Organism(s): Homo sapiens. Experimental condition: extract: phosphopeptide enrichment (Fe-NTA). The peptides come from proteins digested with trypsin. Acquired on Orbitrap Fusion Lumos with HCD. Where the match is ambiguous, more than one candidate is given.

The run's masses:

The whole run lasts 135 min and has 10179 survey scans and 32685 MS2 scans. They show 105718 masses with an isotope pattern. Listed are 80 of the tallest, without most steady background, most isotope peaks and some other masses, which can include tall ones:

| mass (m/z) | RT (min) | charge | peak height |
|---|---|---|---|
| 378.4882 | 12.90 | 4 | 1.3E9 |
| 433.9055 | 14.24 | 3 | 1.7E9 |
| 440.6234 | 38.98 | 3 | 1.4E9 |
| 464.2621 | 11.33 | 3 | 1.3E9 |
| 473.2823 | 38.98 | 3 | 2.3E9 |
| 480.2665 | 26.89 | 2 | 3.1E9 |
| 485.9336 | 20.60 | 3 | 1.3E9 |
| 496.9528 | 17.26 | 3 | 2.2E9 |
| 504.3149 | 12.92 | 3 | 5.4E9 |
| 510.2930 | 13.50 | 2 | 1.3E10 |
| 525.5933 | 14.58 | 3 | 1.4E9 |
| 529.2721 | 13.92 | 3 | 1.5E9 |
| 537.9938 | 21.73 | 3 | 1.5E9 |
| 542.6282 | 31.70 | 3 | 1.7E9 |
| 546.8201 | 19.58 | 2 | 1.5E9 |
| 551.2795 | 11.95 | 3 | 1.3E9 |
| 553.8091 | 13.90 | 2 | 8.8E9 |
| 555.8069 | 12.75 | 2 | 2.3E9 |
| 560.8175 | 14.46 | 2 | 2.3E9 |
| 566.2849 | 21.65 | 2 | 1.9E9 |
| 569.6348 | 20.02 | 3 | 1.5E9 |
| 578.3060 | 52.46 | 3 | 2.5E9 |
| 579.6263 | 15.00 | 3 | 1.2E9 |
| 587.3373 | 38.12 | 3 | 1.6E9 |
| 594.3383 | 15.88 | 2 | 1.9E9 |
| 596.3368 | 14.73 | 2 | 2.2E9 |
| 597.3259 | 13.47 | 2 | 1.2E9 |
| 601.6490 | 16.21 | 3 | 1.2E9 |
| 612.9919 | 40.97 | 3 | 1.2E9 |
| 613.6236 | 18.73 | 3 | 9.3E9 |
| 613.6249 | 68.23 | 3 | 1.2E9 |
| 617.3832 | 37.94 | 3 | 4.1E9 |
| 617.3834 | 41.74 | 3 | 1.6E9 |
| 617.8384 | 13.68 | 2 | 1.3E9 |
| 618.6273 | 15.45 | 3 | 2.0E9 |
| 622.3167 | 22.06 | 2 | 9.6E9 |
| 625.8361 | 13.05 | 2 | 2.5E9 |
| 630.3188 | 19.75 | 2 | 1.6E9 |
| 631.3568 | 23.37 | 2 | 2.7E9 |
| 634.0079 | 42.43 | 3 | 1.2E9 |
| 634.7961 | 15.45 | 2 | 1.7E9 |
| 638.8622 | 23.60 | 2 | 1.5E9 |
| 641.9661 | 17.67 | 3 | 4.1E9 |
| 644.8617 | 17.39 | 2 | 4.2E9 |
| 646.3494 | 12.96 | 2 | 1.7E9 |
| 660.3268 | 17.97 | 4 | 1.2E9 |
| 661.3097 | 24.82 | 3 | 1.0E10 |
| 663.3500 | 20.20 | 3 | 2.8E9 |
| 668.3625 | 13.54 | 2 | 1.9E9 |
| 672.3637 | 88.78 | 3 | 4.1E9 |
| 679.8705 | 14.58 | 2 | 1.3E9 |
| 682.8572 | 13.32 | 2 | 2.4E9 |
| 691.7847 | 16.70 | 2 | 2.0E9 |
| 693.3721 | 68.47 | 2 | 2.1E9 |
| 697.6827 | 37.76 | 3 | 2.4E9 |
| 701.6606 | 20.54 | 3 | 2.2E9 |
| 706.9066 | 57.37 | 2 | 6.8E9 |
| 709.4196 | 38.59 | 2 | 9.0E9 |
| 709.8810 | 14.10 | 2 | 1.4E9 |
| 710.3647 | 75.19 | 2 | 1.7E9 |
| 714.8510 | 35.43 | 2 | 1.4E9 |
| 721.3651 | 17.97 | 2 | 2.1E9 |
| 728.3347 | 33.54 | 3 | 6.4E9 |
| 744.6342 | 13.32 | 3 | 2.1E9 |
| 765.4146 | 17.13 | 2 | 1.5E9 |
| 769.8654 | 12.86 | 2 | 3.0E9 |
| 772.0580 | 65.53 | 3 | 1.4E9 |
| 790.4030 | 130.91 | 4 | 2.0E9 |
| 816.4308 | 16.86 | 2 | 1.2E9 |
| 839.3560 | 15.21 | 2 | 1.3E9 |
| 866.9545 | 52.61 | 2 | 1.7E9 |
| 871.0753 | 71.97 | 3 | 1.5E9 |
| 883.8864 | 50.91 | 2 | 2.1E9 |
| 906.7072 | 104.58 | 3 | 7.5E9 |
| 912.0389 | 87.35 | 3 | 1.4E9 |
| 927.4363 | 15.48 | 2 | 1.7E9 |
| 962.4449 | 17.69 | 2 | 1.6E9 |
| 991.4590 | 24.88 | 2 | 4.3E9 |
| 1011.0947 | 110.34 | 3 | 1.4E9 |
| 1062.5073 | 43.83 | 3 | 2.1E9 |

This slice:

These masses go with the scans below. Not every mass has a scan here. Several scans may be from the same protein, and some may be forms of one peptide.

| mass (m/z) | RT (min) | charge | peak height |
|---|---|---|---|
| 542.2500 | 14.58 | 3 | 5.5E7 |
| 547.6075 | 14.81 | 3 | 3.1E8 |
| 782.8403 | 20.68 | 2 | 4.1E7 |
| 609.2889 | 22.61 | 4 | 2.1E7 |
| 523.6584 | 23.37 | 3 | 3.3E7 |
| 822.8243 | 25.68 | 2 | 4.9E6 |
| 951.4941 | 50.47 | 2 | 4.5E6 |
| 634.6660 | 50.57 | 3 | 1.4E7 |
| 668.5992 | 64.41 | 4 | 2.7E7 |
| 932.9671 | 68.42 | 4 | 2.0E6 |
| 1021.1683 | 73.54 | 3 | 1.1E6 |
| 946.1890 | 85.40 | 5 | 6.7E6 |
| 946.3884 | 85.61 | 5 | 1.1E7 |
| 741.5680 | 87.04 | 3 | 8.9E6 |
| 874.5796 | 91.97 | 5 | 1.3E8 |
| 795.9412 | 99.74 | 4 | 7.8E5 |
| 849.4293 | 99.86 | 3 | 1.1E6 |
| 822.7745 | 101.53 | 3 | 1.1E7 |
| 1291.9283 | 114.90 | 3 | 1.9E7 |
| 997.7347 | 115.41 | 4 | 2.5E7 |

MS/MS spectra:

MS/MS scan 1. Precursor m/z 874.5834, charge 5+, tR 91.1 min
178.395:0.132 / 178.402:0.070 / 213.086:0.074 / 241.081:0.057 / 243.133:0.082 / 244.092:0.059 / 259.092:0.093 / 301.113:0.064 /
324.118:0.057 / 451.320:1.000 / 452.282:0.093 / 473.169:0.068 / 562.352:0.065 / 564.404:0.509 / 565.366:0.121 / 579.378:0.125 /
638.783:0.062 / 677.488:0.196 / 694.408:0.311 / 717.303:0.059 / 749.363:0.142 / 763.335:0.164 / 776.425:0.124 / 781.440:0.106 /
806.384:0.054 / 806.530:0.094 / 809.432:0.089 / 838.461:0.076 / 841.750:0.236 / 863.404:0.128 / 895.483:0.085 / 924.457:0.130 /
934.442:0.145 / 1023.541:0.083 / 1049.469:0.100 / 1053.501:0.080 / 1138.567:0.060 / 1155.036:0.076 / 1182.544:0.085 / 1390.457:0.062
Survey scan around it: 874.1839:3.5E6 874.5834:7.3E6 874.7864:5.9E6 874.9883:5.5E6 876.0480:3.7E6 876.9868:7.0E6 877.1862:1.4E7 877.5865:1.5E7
Peak identities: no assignments
Candidate: unidentified

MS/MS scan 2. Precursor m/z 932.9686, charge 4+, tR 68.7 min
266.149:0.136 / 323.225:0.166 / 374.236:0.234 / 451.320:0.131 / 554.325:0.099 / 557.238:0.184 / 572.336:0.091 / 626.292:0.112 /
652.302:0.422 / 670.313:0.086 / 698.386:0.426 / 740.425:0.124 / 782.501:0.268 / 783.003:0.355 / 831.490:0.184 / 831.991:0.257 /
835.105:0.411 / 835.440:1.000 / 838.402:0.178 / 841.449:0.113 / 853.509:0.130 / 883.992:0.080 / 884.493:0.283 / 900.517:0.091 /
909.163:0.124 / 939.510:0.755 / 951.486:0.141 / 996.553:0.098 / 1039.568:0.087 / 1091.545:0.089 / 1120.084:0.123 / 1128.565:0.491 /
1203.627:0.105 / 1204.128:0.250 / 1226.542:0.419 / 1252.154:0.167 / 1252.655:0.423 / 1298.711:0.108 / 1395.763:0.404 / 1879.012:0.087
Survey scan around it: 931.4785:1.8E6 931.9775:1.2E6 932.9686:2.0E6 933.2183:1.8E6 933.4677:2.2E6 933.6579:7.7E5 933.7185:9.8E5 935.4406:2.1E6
Peak identities: 841.45 (y11++), 939.51 (y13++)
Candidate: [+304.2071]-LDSK[+304.2071]ES[+79.9663]C[+57.0215]EDVPVANPVS[+79.9663]EFK[+304.2071]LHR
Assignment confidence: 20%
Lower-ranked matches: [+304.2071]-LDS[+79.9663]K[+304.2071]ESC[+57.0215]EDVPVANPVS[+79.9663]EFK[+304.2071]LHR (20%)
The doubt is over which residue is modified.
Source protein: Serine/threonine-protein kinase Nek4 (NEK4, P51957), if the peptide is right

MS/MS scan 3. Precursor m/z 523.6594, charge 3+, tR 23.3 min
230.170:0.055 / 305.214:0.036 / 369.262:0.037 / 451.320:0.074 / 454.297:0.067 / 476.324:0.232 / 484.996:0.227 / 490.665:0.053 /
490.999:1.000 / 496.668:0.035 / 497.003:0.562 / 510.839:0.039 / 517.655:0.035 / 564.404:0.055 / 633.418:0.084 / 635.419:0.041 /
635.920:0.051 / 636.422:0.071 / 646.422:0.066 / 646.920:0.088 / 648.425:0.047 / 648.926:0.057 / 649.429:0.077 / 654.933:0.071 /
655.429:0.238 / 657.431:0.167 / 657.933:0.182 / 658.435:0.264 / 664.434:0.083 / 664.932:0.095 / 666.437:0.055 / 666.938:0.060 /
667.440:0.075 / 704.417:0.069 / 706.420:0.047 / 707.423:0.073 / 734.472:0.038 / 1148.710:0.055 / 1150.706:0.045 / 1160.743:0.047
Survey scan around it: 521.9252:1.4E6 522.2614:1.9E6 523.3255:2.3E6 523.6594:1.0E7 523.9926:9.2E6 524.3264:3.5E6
Peak identities: no assignments
Candidate: no confident match

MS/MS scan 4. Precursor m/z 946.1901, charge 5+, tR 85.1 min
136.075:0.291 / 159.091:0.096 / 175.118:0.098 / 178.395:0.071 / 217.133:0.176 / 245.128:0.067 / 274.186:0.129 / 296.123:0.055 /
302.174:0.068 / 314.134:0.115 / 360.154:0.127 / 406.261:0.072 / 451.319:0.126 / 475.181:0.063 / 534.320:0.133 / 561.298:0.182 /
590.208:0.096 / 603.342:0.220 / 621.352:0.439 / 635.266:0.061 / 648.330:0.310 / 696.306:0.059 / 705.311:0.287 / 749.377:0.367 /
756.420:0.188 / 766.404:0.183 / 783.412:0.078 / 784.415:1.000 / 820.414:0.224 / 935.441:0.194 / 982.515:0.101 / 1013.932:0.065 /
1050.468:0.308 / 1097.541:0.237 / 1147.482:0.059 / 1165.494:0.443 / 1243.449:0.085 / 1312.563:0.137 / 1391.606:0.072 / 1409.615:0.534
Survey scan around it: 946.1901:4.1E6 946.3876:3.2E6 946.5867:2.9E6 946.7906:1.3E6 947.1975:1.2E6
Peak identities: 175.12 (y1), 274.19 (y2), 561.30 (y5), 648.33 (y6), 749.38 (y7), 820.41 (y8), 935.44 (y9), 1050.47 (y10), 1165.49 (y11), 1312.56 (y12), 1409.62 (y13), 705.31 (y13++), 406.26 (b1), 534.32 (b2), 621.35 (b3), 784.42 (b4), 982.52 (b6), 1097.54 (b7), 1147.48 (y11-H2O), 1391.61 (y13-H2O), 696.31 (y13-H2O++), 603.34 (b3-H2O), 766.40 (b4-H2O), 756.42 (a4), 217.13 (int. PF-CO), 245.13 (int. PF), 296.12 (int. PTD-H2O), 314.13 (int. PTD), 360.15 (int. PFD), 475.18 (int. PFDD), 590.21 (int. PFDDD), 635.27 (int. PFSSTD), 136.08 (immonium Y), 159.09 (immonium W)
Candidate: [+304.2071]-TQSYPTDWS[+79.9663]DDESNNPFSSTDANGDSNPFDDDATSGTEVR at M+1
Assignment confidence: 35%
Lower-ranked matches: [+304.2071]-TQSYPTDWSDDES[+79.9663]NNPFSSTDANGDSNPFDDDATSGTEVR at M+1 (25%); [+304.2071]-TQSYPTDWSDDESNNPFS[+79.9663]STDANGDSNPFDDDATSGTEVR at M+1 (5%); [+304.2071]-TQSYPTDWSDDESNNPFSS[+79.9663]TDANGDSNPFDDDATSGTEVR at M+1 (5%)
The doubt is over which residue is modified.
Source protein: Protein kinase C and casein kinase substrate in neurons protein 2 (PACSIN2, Q9UNF0), if the peptide is right

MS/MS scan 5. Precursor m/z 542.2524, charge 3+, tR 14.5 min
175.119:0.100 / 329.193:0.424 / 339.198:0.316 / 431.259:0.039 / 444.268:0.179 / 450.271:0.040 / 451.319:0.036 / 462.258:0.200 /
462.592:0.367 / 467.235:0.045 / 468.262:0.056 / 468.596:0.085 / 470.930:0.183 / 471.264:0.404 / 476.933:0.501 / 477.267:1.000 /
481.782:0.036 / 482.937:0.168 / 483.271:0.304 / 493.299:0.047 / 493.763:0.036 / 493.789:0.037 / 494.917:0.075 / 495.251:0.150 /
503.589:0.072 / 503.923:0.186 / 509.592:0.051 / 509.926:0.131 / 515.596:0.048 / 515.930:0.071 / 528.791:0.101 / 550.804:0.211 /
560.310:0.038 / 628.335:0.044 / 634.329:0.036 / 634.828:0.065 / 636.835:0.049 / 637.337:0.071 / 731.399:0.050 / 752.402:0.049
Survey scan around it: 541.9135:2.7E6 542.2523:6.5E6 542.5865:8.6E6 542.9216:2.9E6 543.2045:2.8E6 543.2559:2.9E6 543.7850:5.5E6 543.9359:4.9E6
Peak identities: 175.12 (y1), 329.19 (y3), 339.20 (b3++), 431.26 (b5++), 481.78 (b6++), 731.40 (b4-NH3), 509.59 (precursor-H3PO4+++)
Candidate: [+304.2071]-RTDALTS[+79.9663]S[+79.9663]PGR
Assignment confidence: 90%
Lower-ranked matches: [+304.2071]-RTDALT[+79.9663]SS[+79.9663]PGR (10%)
The doubt is over which residue is modified.
Source protein: DNA replication licensing factor MCM2 (MCM2, P49736)

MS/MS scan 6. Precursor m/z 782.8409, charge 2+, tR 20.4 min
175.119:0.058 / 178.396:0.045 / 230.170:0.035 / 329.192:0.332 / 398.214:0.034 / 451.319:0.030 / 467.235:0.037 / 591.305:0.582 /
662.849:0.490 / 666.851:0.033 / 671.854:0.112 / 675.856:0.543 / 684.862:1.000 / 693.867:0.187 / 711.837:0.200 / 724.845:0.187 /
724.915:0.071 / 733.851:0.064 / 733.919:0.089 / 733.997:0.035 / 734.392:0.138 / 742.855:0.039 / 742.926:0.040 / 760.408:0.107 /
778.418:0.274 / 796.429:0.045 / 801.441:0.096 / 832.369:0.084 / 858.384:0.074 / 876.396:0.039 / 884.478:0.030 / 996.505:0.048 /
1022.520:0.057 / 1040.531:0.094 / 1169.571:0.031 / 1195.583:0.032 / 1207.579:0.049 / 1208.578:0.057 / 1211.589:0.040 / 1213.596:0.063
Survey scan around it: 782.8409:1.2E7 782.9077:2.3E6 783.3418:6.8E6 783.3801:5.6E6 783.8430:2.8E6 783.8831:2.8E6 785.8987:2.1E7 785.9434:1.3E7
Peak identities: 175.12 (y1), 329.19 (y3), 591.31 (b3), 801.44 (b5), 398.21 (y4-H3PO4), 876.40 (y8-H3PO4), 884.48 (b6-H2O), 733.85 (precursor-H3PO4++)
Candidate: [+304.2071]-GNDPLTS[+79.9663]S[+79.9663]PGR
Assignment confidence: 65%
Lower-ranked matches: [+304.2071]-GNDPLT[+79.9663]SS[+79.9663]PGR (35%)
The doubt is over which residue is modified.
Source protein: DNA replication licensing factor MCM2 (MCM2, P49736)

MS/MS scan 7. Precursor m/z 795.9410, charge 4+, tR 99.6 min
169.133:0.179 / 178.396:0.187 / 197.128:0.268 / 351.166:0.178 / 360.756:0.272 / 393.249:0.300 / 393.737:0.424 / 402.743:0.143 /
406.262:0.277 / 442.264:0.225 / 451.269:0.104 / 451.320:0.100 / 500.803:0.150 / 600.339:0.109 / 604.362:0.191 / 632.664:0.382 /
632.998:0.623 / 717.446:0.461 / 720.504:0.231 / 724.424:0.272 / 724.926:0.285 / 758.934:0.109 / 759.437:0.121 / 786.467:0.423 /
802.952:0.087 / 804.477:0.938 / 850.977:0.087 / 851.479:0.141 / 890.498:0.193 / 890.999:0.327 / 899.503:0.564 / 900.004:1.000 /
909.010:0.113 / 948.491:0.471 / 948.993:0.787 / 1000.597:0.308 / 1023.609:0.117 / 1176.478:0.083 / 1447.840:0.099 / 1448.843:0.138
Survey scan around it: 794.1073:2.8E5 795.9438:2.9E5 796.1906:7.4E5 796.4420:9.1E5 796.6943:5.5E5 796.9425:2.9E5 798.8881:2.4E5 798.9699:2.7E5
Peak identities: 451.32 (y1), 720.50 (y3), 360.76 (y3++), 1023.61 (y6), 1447.84 (y10), 724.42 (y10++), 948.49 (y14++), 632.66 (y14+++), 406.26 (b1), 604.36 (b3), 717.45 (b4), 804.48 (b5), 1000.60 (b7), 758.93 (y11-H3PO4++), 850.98 (y13-H3PO4++), 899.50 (y14-H3PO4++), 786.47 (b5-H2O), 169.13 (int. PV-CO), 197.13 (int. PV), 633.00 (y14+++ M+1), 724.93 (y10++ M+1), 759.44 (y11-H3PO4++ M+1), 851.48 (y13-H3PO4++ M+1), 900.00 (y14-H3PO4++ M+1), 948.99 (y14++ M+1), 1448.84 (y10 M+1)
Candidate: [+304.2071]-TPTISPVITAPPSS[+79.9663]PVLDTSDIRK[+304.2071]
Assignment confidence: 95%
Source protein: Protein bicaudal D homolog 1 (BICD1, Q96G01)

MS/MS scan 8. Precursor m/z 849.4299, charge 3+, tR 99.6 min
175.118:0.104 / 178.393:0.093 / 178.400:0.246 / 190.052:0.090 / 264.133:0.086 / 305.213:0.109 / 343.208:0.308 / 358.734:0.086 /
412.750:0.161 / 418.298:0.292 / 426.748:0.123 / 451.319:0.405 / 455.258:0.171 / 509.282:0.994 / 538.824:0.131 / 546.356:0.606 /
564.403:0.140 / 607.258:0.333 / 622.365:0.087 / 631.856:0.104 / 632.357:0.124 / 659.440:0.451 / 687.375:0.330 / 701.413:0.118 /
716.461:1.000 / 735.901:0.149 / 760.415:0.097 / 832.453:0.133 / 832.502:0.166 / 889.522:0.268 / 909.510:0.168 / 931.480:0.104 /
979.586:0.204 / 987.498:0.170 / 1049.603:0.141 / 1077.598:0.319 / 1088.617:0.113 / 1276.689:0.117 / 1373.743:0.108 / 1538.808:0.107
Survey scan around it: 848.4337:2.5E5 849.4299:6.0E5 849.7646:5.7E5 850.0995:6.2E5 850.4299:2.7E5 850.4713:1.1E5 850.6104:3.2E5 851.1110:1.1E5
Peak identities: 175.12 (y1), 343.21 (y3), 607.26 (y5), 987.50 (y9), 418.30 (b1), 546.36 (b2), 659.44 (b3), 716.46 (b4), 509.28 (y5-H3PO4), 622.37 (y6-H3PO4), 832.50 (y8-H3PO4), 889.52 (y9-H3PO4), 1088.62 (y11-H3PO4), 979.59 (b7-H3PO4), 305.21 (cleaved tag)
Candidate: [+304.2071]-LQIGPPS[+79.9663]PGEAQGPLLPS[+79.9663]PAR
Assignment confidence: 99%
Source protein: Nck-associated protein 5-like (NCKAP5L, Q9HCH0)

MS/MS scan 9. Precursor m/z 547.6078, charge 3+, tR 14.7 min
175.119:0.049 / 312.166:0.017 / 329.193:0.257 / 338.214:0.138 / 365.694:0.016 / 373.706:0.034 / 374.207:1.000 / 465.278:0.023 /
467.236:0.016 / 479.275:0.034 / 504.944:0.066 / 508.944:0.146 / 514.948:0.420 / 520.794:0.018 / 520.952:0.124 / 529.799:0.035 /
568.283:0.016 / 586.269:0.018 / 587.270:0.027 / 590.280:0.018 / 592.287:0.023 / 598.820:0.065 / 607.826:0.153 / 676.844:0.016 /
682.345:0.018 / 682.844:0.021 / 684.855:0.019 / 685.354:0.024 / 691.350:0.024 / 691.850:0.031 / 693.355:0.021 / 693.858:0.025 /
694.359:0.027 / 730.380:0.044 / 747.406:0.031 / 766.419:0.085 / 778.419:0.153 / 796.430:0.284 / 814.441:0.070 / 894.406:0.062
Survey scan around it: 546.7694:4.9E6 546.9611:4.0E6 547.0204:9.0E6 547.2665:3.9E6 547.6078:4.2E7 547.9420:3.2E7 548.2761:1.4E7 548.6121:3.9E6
Peak identities: 175.12 (y1), 329.19 (y3), 894.41 (y8), 747.41 (b4), 374.21 (b4++), 479.28 (b6++), 529.80 (b7++), 312.17 (y3-NH3), 796.43 (y8-H3PO4), 730.38 (b4-NH3), 365.69 (b4-NH3++), 520.79 (b7-H2O++), 607.83 (b9-H3PO4++), 514.95 (precursor-H3PO4+++)
Candidate: [+304.2071]-RGNDPLTSS[+79.9663]PGR
Assignment confidence: 75%
Lower-ranked matches: [+304.2071]-RGNDPLTS[+79.9663]SPGR (10%); [+304.2071]-RGNDPLT[+79.9663]SSPGR (5%)
The doubt is over which residue is modified.
Source protein: DNA replication licensing factor MCM2 (MCM2, P49736)

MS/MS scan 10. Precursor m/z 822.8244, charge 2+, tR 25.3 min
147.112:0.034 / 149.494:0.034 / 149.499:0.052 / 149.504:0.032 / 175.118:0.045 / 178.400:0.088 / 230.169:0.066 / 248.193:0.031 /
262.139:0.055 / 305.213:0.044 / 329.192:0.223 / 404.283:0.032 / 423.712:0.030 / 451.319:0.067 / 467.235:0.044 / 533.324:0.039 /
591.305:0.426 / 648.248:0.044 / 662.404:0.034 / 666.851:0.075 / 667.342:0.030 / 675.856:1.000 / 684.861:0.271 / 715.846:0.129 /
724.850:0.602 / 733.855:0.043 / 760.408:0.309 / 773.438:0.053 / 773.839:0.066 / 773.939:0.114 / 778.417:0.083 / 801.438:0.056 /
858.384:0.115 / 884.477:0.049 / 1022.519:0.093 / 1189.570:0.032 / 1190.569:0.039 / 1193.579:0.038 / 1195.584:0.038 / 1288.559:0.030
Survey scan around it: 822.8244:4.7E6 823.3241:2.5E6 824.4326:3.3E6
Peak identities: 175.12 (y1), 329.19 (y3), 591.31 (b3), 801.44 (b5), 884.48 (b6-H3PO4), 773.84 (precursor-H3PO4++), 305.21 (cleaved tag)
Candidate: [+304.2071]-GNDPLT[+79.9663]S[+79.9663]S[+79.9663]PGR
Assignment confidence: 98%
Source protein: DNA replication licensing factor MCM2 (MCM2, P49736)

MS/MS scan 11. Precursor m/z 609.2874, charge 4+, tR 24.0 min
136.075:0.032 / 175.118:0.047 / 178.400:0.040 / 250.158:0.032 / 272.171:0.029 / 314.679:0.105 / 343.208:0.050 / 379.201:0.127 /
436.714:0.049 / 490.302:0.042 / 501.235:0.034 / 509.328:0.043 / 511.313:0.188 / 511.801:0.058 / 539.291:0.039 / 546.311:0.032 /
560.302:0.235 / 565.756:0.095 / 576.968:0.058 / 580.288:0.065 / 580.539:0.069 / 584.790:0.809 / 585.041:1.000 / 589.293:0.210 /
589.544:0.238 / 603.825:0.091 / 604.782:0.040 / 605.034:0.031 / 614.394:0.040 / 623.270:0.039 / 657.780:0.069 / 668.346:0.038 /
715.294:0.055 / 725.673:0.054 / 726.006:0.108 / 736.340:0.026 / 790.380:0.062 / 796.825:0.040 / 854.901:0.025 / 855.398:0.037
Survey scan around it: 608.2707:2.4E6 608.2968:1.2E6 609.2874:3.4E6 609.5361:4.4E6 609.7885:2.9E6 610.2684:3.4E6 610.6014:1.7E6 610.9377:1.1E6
Peak identities: 175.12 (y1), 343.21 (y3), 250.16 (y4++), 314.68 (y5++), 379.20 (y6++), 436.71 (y7++), 501.24 (y8++), 565.76 (y9++), 623.27 (y10++), 511.80 (b6++), 855.40 (y7-NH3), 657.78 (y11-H3PO4++), 715.29 (y12-H3PO4++), 796.83 (y13-H3PO4++), 614.39 (b3-NH3), 546.31 (b7-H3PO4++), 603.83 (b8-H3PO4++), 668.35 (b9-H3PO4++), 790.38 (b11-H3PO4++), 854.90 (b12-H3PO4++), 584.79 (precursor-H3PO4++++), 604.78 (precursor-H2O++++), 605.03 (precursor-NH3++++), 136.08 (immonium Y), 585.04 (precursor-H3PO4++++ M+1)
Candidate: [+304.2071]-RGLLYDS[+79.9663]DEEDEERPAR
Assignment confidence: 99%
Source protein: DNA replication licensing factor MCM2 (MCM2, P49736)

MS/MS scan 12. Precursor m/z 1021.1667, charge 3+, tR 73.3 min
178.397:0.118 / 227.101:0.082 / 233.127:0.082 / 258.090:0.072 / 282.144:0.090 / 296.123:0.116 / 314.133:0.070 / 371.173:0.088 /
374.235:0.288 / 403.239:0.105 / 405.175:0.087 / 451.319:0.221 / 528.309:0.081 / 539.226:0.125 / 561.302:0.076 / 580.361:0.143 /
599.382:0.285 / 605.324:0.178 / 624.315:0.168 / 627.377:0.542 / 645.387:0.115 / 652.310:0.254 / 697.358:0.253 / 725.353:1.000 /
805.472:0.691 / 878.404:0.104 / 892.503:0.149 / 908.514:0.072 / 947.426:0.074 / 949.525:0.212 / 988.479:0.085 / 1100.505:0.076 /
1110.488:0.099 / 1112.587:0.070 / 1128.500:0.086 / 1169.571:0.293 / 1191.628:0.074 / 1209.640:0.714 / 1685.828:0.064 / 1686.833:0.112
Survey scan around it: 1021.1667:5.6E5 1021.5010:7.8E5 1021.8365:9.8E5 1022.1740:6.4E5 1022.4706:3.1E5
Peak identities: 451.32 (y1), 580.36 (y2), 805.47 (y4), 403.24 (y4++), 892.50 (y5), 949.53 (y6), 1112.59 (y7), 1209.64 (y8), 605.32 (y8++), 1685.83 (y12), 725.35 (b4), 1191.63 (y8-H2O), 528.31 (b3-H3PO4), 627.38 (b4-H3PO4), 908.51 (b7-H3PO4), 988.48 (b7-H2O), 697.36 (a4), 227.10 (int. PE), 258.09 (int. PC[+57.0215]), 282.14 (int. PPS), 296.12 (int. PES-H2O), 314.13 (int. PES), 371.17 (int. PC[+57.0215]L), 405.18 (int. PYGS), 539.23 (int. PPSPC[+57.0215]), 652.31 (int. PPSPC[+57.0215]L), 1686.83 (y12 M+1)
Candidate: [+304.2071]-S[+79.9663]PGVPPSPC[+57.0215]LPESYPYGSPQEK[+304.2071]
Assignment confidence: 99%
Source protein: Nck-associated protein 5-like (NCKAP5L, Q9HCH0)

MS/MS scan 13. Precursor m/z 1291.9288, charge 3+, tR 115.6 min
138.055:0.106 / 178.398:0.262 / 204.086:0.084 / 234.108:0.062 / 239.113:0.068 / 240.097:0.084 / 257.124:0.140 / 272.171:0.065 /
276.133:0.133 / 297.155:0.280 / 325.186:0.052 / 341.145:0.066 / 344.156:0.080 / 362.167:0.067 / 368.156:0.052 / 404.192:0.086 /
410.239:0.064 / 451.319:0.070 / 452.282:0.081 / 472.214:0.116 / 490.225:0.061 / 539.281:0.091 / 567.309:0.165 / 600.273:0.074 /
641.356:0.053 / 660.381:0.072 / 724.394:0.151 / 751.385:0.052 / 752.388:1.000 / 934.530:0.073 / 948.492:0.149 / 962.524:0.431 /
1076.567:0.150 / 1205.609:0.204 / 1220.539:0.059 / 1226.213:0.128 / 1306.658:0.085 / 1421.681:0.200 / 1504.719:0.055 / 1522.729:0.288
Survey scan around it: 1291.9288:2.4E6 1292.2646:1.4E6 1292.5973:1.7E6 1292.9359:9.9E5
Peak identities: 451.32 (y1), 948.49 (b6)
Candidate: [+304.2071]-ELDQGTPQYMENMEQVFEQC[+57.0215]QQFEEK[+304.2071]
Assignment confidence: 60%
Source protein: Protein kinase C and casein kinase substrate in neurons protein 2 (PACSIN2, Q9UNF0), if the peptide is right

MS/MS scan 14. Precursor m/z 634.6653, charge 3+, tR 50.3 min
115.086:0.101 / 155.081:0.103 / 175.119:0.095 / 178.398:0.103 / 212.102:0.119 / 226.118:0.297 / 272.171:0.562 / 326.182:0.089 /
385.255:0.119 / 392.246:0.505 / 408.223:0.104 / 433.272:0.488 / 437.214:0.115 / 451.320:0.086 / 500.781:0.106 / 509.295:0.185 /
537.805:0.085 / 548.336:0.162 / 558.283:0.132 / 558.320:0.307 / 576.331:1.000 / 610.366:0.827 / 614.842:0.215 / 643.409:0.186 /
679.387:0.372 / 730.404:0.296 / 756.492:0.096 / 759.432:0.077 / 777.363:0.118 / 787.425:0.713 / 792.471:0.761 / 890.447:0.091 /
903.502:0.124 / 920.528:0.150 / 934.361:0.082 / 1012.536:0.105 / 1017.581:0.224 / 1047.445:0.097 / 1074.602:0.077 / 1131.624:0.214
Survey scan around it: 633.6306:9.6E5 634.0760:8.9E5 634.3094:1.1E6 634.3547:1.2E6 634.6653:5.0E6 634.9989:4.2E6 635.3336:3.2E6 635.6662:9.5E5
Peak identities: 175.12 (y1), 272.17 (y2), 385.26 (y3), 610.37 (y5), 777.36 (y6), 890.45 (y7), 558.28 (y9++), 392.25 (b1), 576.33 (b3), 730.40 (b5), 787.43 (b6), 1012.54 (b8), 679.39 (y6-H3PO4), 792.47 (y7-H3PO4), 437.21 (y7-NH3++), 920.53 (y8-H3PO4), 1017.58 (y9-H3PO4), 509.30 (y9-H3PO4++), 1074.60 (y10-H3PO4), 537.81 (y10-H3PO4++), 1131.62 (y11-H3PO4), 614.84 (y12-H3PO4++), 558.32 (b3-H2O), 548.34 (a3), 759.43 (a6), 155.08 (int. PG), 212.10 (int. PGG), 226.12 (int. PQ)
Candidate: [+304.2071]-SPSPGGPQLS[+79.9663]PQLPR
Assignment confidence: 99%
Source protein: Nck-associated protein 5-like (NCKAP5L, Q9HCH0)

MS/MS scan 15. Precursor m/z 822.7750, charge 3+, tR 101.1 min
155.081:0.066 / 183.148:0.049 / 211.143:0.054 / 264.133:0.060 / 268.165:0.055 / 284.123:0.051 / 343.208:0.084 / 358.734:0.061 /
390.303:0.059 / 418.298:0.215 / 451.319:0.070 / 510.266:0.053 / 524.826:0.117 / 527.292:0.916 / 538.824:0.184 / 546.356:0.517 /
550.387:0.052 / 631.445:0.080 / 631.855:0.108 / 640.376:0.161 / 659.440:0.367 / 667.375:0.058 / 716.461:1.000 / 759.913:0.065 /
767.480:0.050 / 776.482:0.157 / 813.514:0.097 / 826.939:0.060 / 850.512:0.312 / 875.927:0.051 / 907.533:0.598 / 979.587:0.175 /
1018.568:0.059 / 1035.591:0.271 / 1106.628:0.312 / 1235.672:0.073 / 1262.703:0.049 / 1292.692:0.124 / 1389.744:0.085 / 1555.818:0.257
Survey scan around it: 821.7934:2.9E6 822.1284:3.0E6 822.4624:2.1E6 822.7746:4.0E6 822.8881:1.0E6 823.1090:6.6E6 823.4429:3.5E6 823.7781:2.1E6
Against scan 8, this peptide measures about 79.96 Da lighter. Shared peaks include scan 8's b1, b2, b3, b4 and y3. Shifted by that mass: scan 8's y5 to 527.29, y9 to 907.53.
Peak identities: 343.21 (y3), 527.29 (y5), 640.38 (y6), 850.51 (y8), 907.53 (y9), 1035.59 (y10), 1106.63 (y11), 1235.67 (y12), 1292.69 (y13), 1389.74 (y14), 875.93 (y17++), 418.30 (b1), 546.36 (b2), 659.44 (b3), 716.46 (b4), 813.51 (b5), 510.27 (y5-NH3), 1018.57 (y10-NH3), 1555.82 (y16-H3PO4), 826.94 (y17-H3PO4++), 979.59 (b7-H3PO4), 1262.70 (b10-H3PO4), 390.30 (a1), 631.45 (a3), 155.08 (int. GP), 183.15 (int. PL-CO), 211.14 (int. PL), 268.17 (int. IGP), 284.12 (int. PGE)
Candidate: [+304.2071]-LQIGPPS[+79.9663]PGEAQGPLLPSPAR
Assignment confidence: 99%
Source protein: Nck-associated protein 5-like (NCKAP5L, Q9HCH0)

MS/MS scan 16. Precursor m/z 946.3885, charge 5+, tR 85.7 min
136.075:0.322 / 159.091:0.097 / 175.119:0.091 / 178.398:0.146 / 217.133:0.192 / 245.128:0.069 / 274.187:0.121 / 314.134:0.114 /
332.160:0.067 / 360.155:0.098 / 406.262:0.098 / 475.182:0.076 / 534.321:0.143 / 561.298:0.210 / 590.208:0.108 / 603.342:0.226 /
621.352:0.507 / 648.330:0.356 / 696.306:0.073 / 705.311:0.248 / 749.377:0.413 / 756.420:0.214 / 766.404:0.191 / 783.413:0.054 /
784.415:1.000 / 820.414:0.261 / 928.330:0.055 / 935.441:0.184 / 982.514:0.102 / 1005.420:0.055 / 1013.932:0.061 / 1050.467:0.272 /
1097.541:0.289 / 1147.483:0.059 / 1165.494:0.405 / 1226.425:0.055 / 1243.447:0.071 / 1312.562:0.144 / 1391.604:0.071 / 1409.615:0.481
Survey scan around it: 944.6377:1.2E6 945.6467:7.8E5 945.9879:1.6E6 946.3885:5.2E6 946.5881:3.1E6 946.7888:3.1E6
Peak identities: 175.12 (y1), 274.19 (y2), 561.30 (y5), 648.33 (y6), 749.38 (y7), 820.41 (y8), 935.44 (y9), 1050.47 (y10), 1165.49 (y11), 1312.56 (y12), 1409.62 (y13), 705.31 (y13++), 406.26 (b1), 534.32 (b2), 621.35 (b3), 784.42 (b4), 982.51 (b6), 1097.54 (b7), 1147.48 (y11-H2O), 1391.60 (y13-H2O), 696.31 (y13-H2O++), 603.34 (b3-H2O), 766.40 (b4-H2O), 756.42 (a4), 217.13 (int. PF-CO), 245.13 (int. PF), 314.13 (int. PTD), 332.16 (int. PFS), 360.16 (int. PFD), 475.18 (int. PFDD), 590.21 (int. PFDDD), 136.08 (immonium Y), 159.09 (immonium W)
Candidate: [+304.2071]-TQSYPTDWS[+79.9663]DDESNNPFSSTDANGDSNPFDDDATSGTEVR at M+2
Assignment confidence: 30%
Lower-ranked matches: [+304.2071]-TQSYPTDWSDDES[+79.9663]NNPFSSTDANGDSNPFDDDATSGTEVR at M+2 (20%); [+304.2071]-TQSYPTDWS[+79.9663]DDESNNPFSSTDAN[+0.9840]GDSNPFDDDATSGTEVR at M+1 (10%); [+304.2071]-TQSYPTDWSDDESNNPFS[+79.9663]STDANGDSNPFDDDATSGTEVR at M+2 (5%)
Source protein: Protein kinase C and casein kinase substrate in neurons protein 2 (PACSIN2, Q9UNF0), if the peptide is right

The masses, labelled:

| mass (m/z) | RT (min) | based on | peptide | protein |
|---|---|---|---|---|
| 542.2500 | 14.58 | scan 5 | [+304.2071]-RTDALTS[+79.9663]S[+79.9663]PGR (site uncertain) | MCM2 |
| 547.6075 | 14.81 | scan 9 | [+304.2071]-RGNDPLTSS[+79.9663]PGR (site uncertain) | MCM2 |
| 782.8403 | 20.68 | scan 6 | [+304.2071]-GNDPLTS[+79.9663]S[+79.9663]PGR (site uncertain) | MCM2 |
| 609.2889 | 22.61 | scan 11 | [+304.2071]-RGLLYDS[+79.9663]DEEDEERPAR | MCM2 |
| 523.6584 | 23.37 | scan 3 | no label | - |
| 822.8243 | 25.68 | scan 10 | [+304.2071]-GNDPLT[+79.9663]S[+79.9663]S[+79.9663]PGR | MCM2 |
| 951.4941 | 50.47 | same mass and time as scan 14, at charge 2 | [+304.2071]-SPSPGGPQLS[+79.9663]PQLPR | NCKAP5L |
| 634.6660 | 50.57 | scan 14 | [+304.2071]-SPSPGGPQLS[+79.9663]PQLPR | NCKAP5L |
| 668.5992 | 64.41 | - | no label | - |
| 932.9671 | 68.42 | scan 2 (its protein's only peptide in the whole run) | [+304.2071]-LDSK[+304.2071]ES[+79.9663]C[+57.0215]EDVPVANPVS[+79.9663]EFK[+304.2071]LHR (only a guess) | NEK4, if the peptide is right (rests on one peptide) |
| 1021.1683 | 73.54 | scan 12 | [+304.2071]-S[+79.9663]PGVPPSPC[+57.0215]LPESYPYGSPQEK[+304.2071] | NCKAP5L |
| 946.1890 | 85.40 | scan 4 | [+304.2071]-TQSYPTDWS[+79.9663]DDESNNPFSSTDANGDSNPFDDDATSGTEVR at M+1 (only a guess) | PACSIN2, if the peptide is right |
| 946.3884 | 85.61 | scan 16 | [+304.2071]-TQSYPTDWS[+79.9663]DDESNNPFSSTDANGDSNPFDDDATSGTEVR at M+2 (only a guess) | PACSIN2, if the peptide is right |
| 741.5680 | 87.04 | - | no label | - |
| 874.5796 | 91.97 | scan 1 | no label | - |
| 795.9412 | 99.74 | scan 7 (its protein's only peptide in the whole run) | [+304.2071]-TPTISPVITAPPSS[+79.9663]PVLDTSDIRK[+304.2071] | BICD1 (rests on one peptide) |
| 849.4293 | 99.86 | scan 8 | [+304.2071]-LQIGPPS[+79.9663]PGEAQGPLLPS[+79.9663]PAR | NCKAP5L |
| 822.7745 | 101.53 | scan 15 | [+304.2071]-LQIGPPS[+79.9663]PGEAQGPLLPSPAR | NCKAP5L |
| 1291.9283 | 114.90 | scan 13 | [+304.2071]-ELDQGTPQYMENMEQVFEQC[+57.0215]QQFEEK[+304.2071] (uncertain) | PACSIN2, if the peptide is right |
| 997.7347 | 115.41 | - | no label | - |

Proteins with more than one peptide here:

- Scans 5, 6, 9, 10 and 11: 4 peptides of DNA replication licensing factor MCM2 (MCM2, P49736). These scans cover residues 19-30, 34-44 and 133-149 of its 904 residues.
- Scans 8, 12, 14 and 15: 3 peptides of Nck-associated protein 5-like (NCKAP5L, Q9HCH0). These scans cover residues 434-454, 468-482 and 600-621 of its 1334 residues.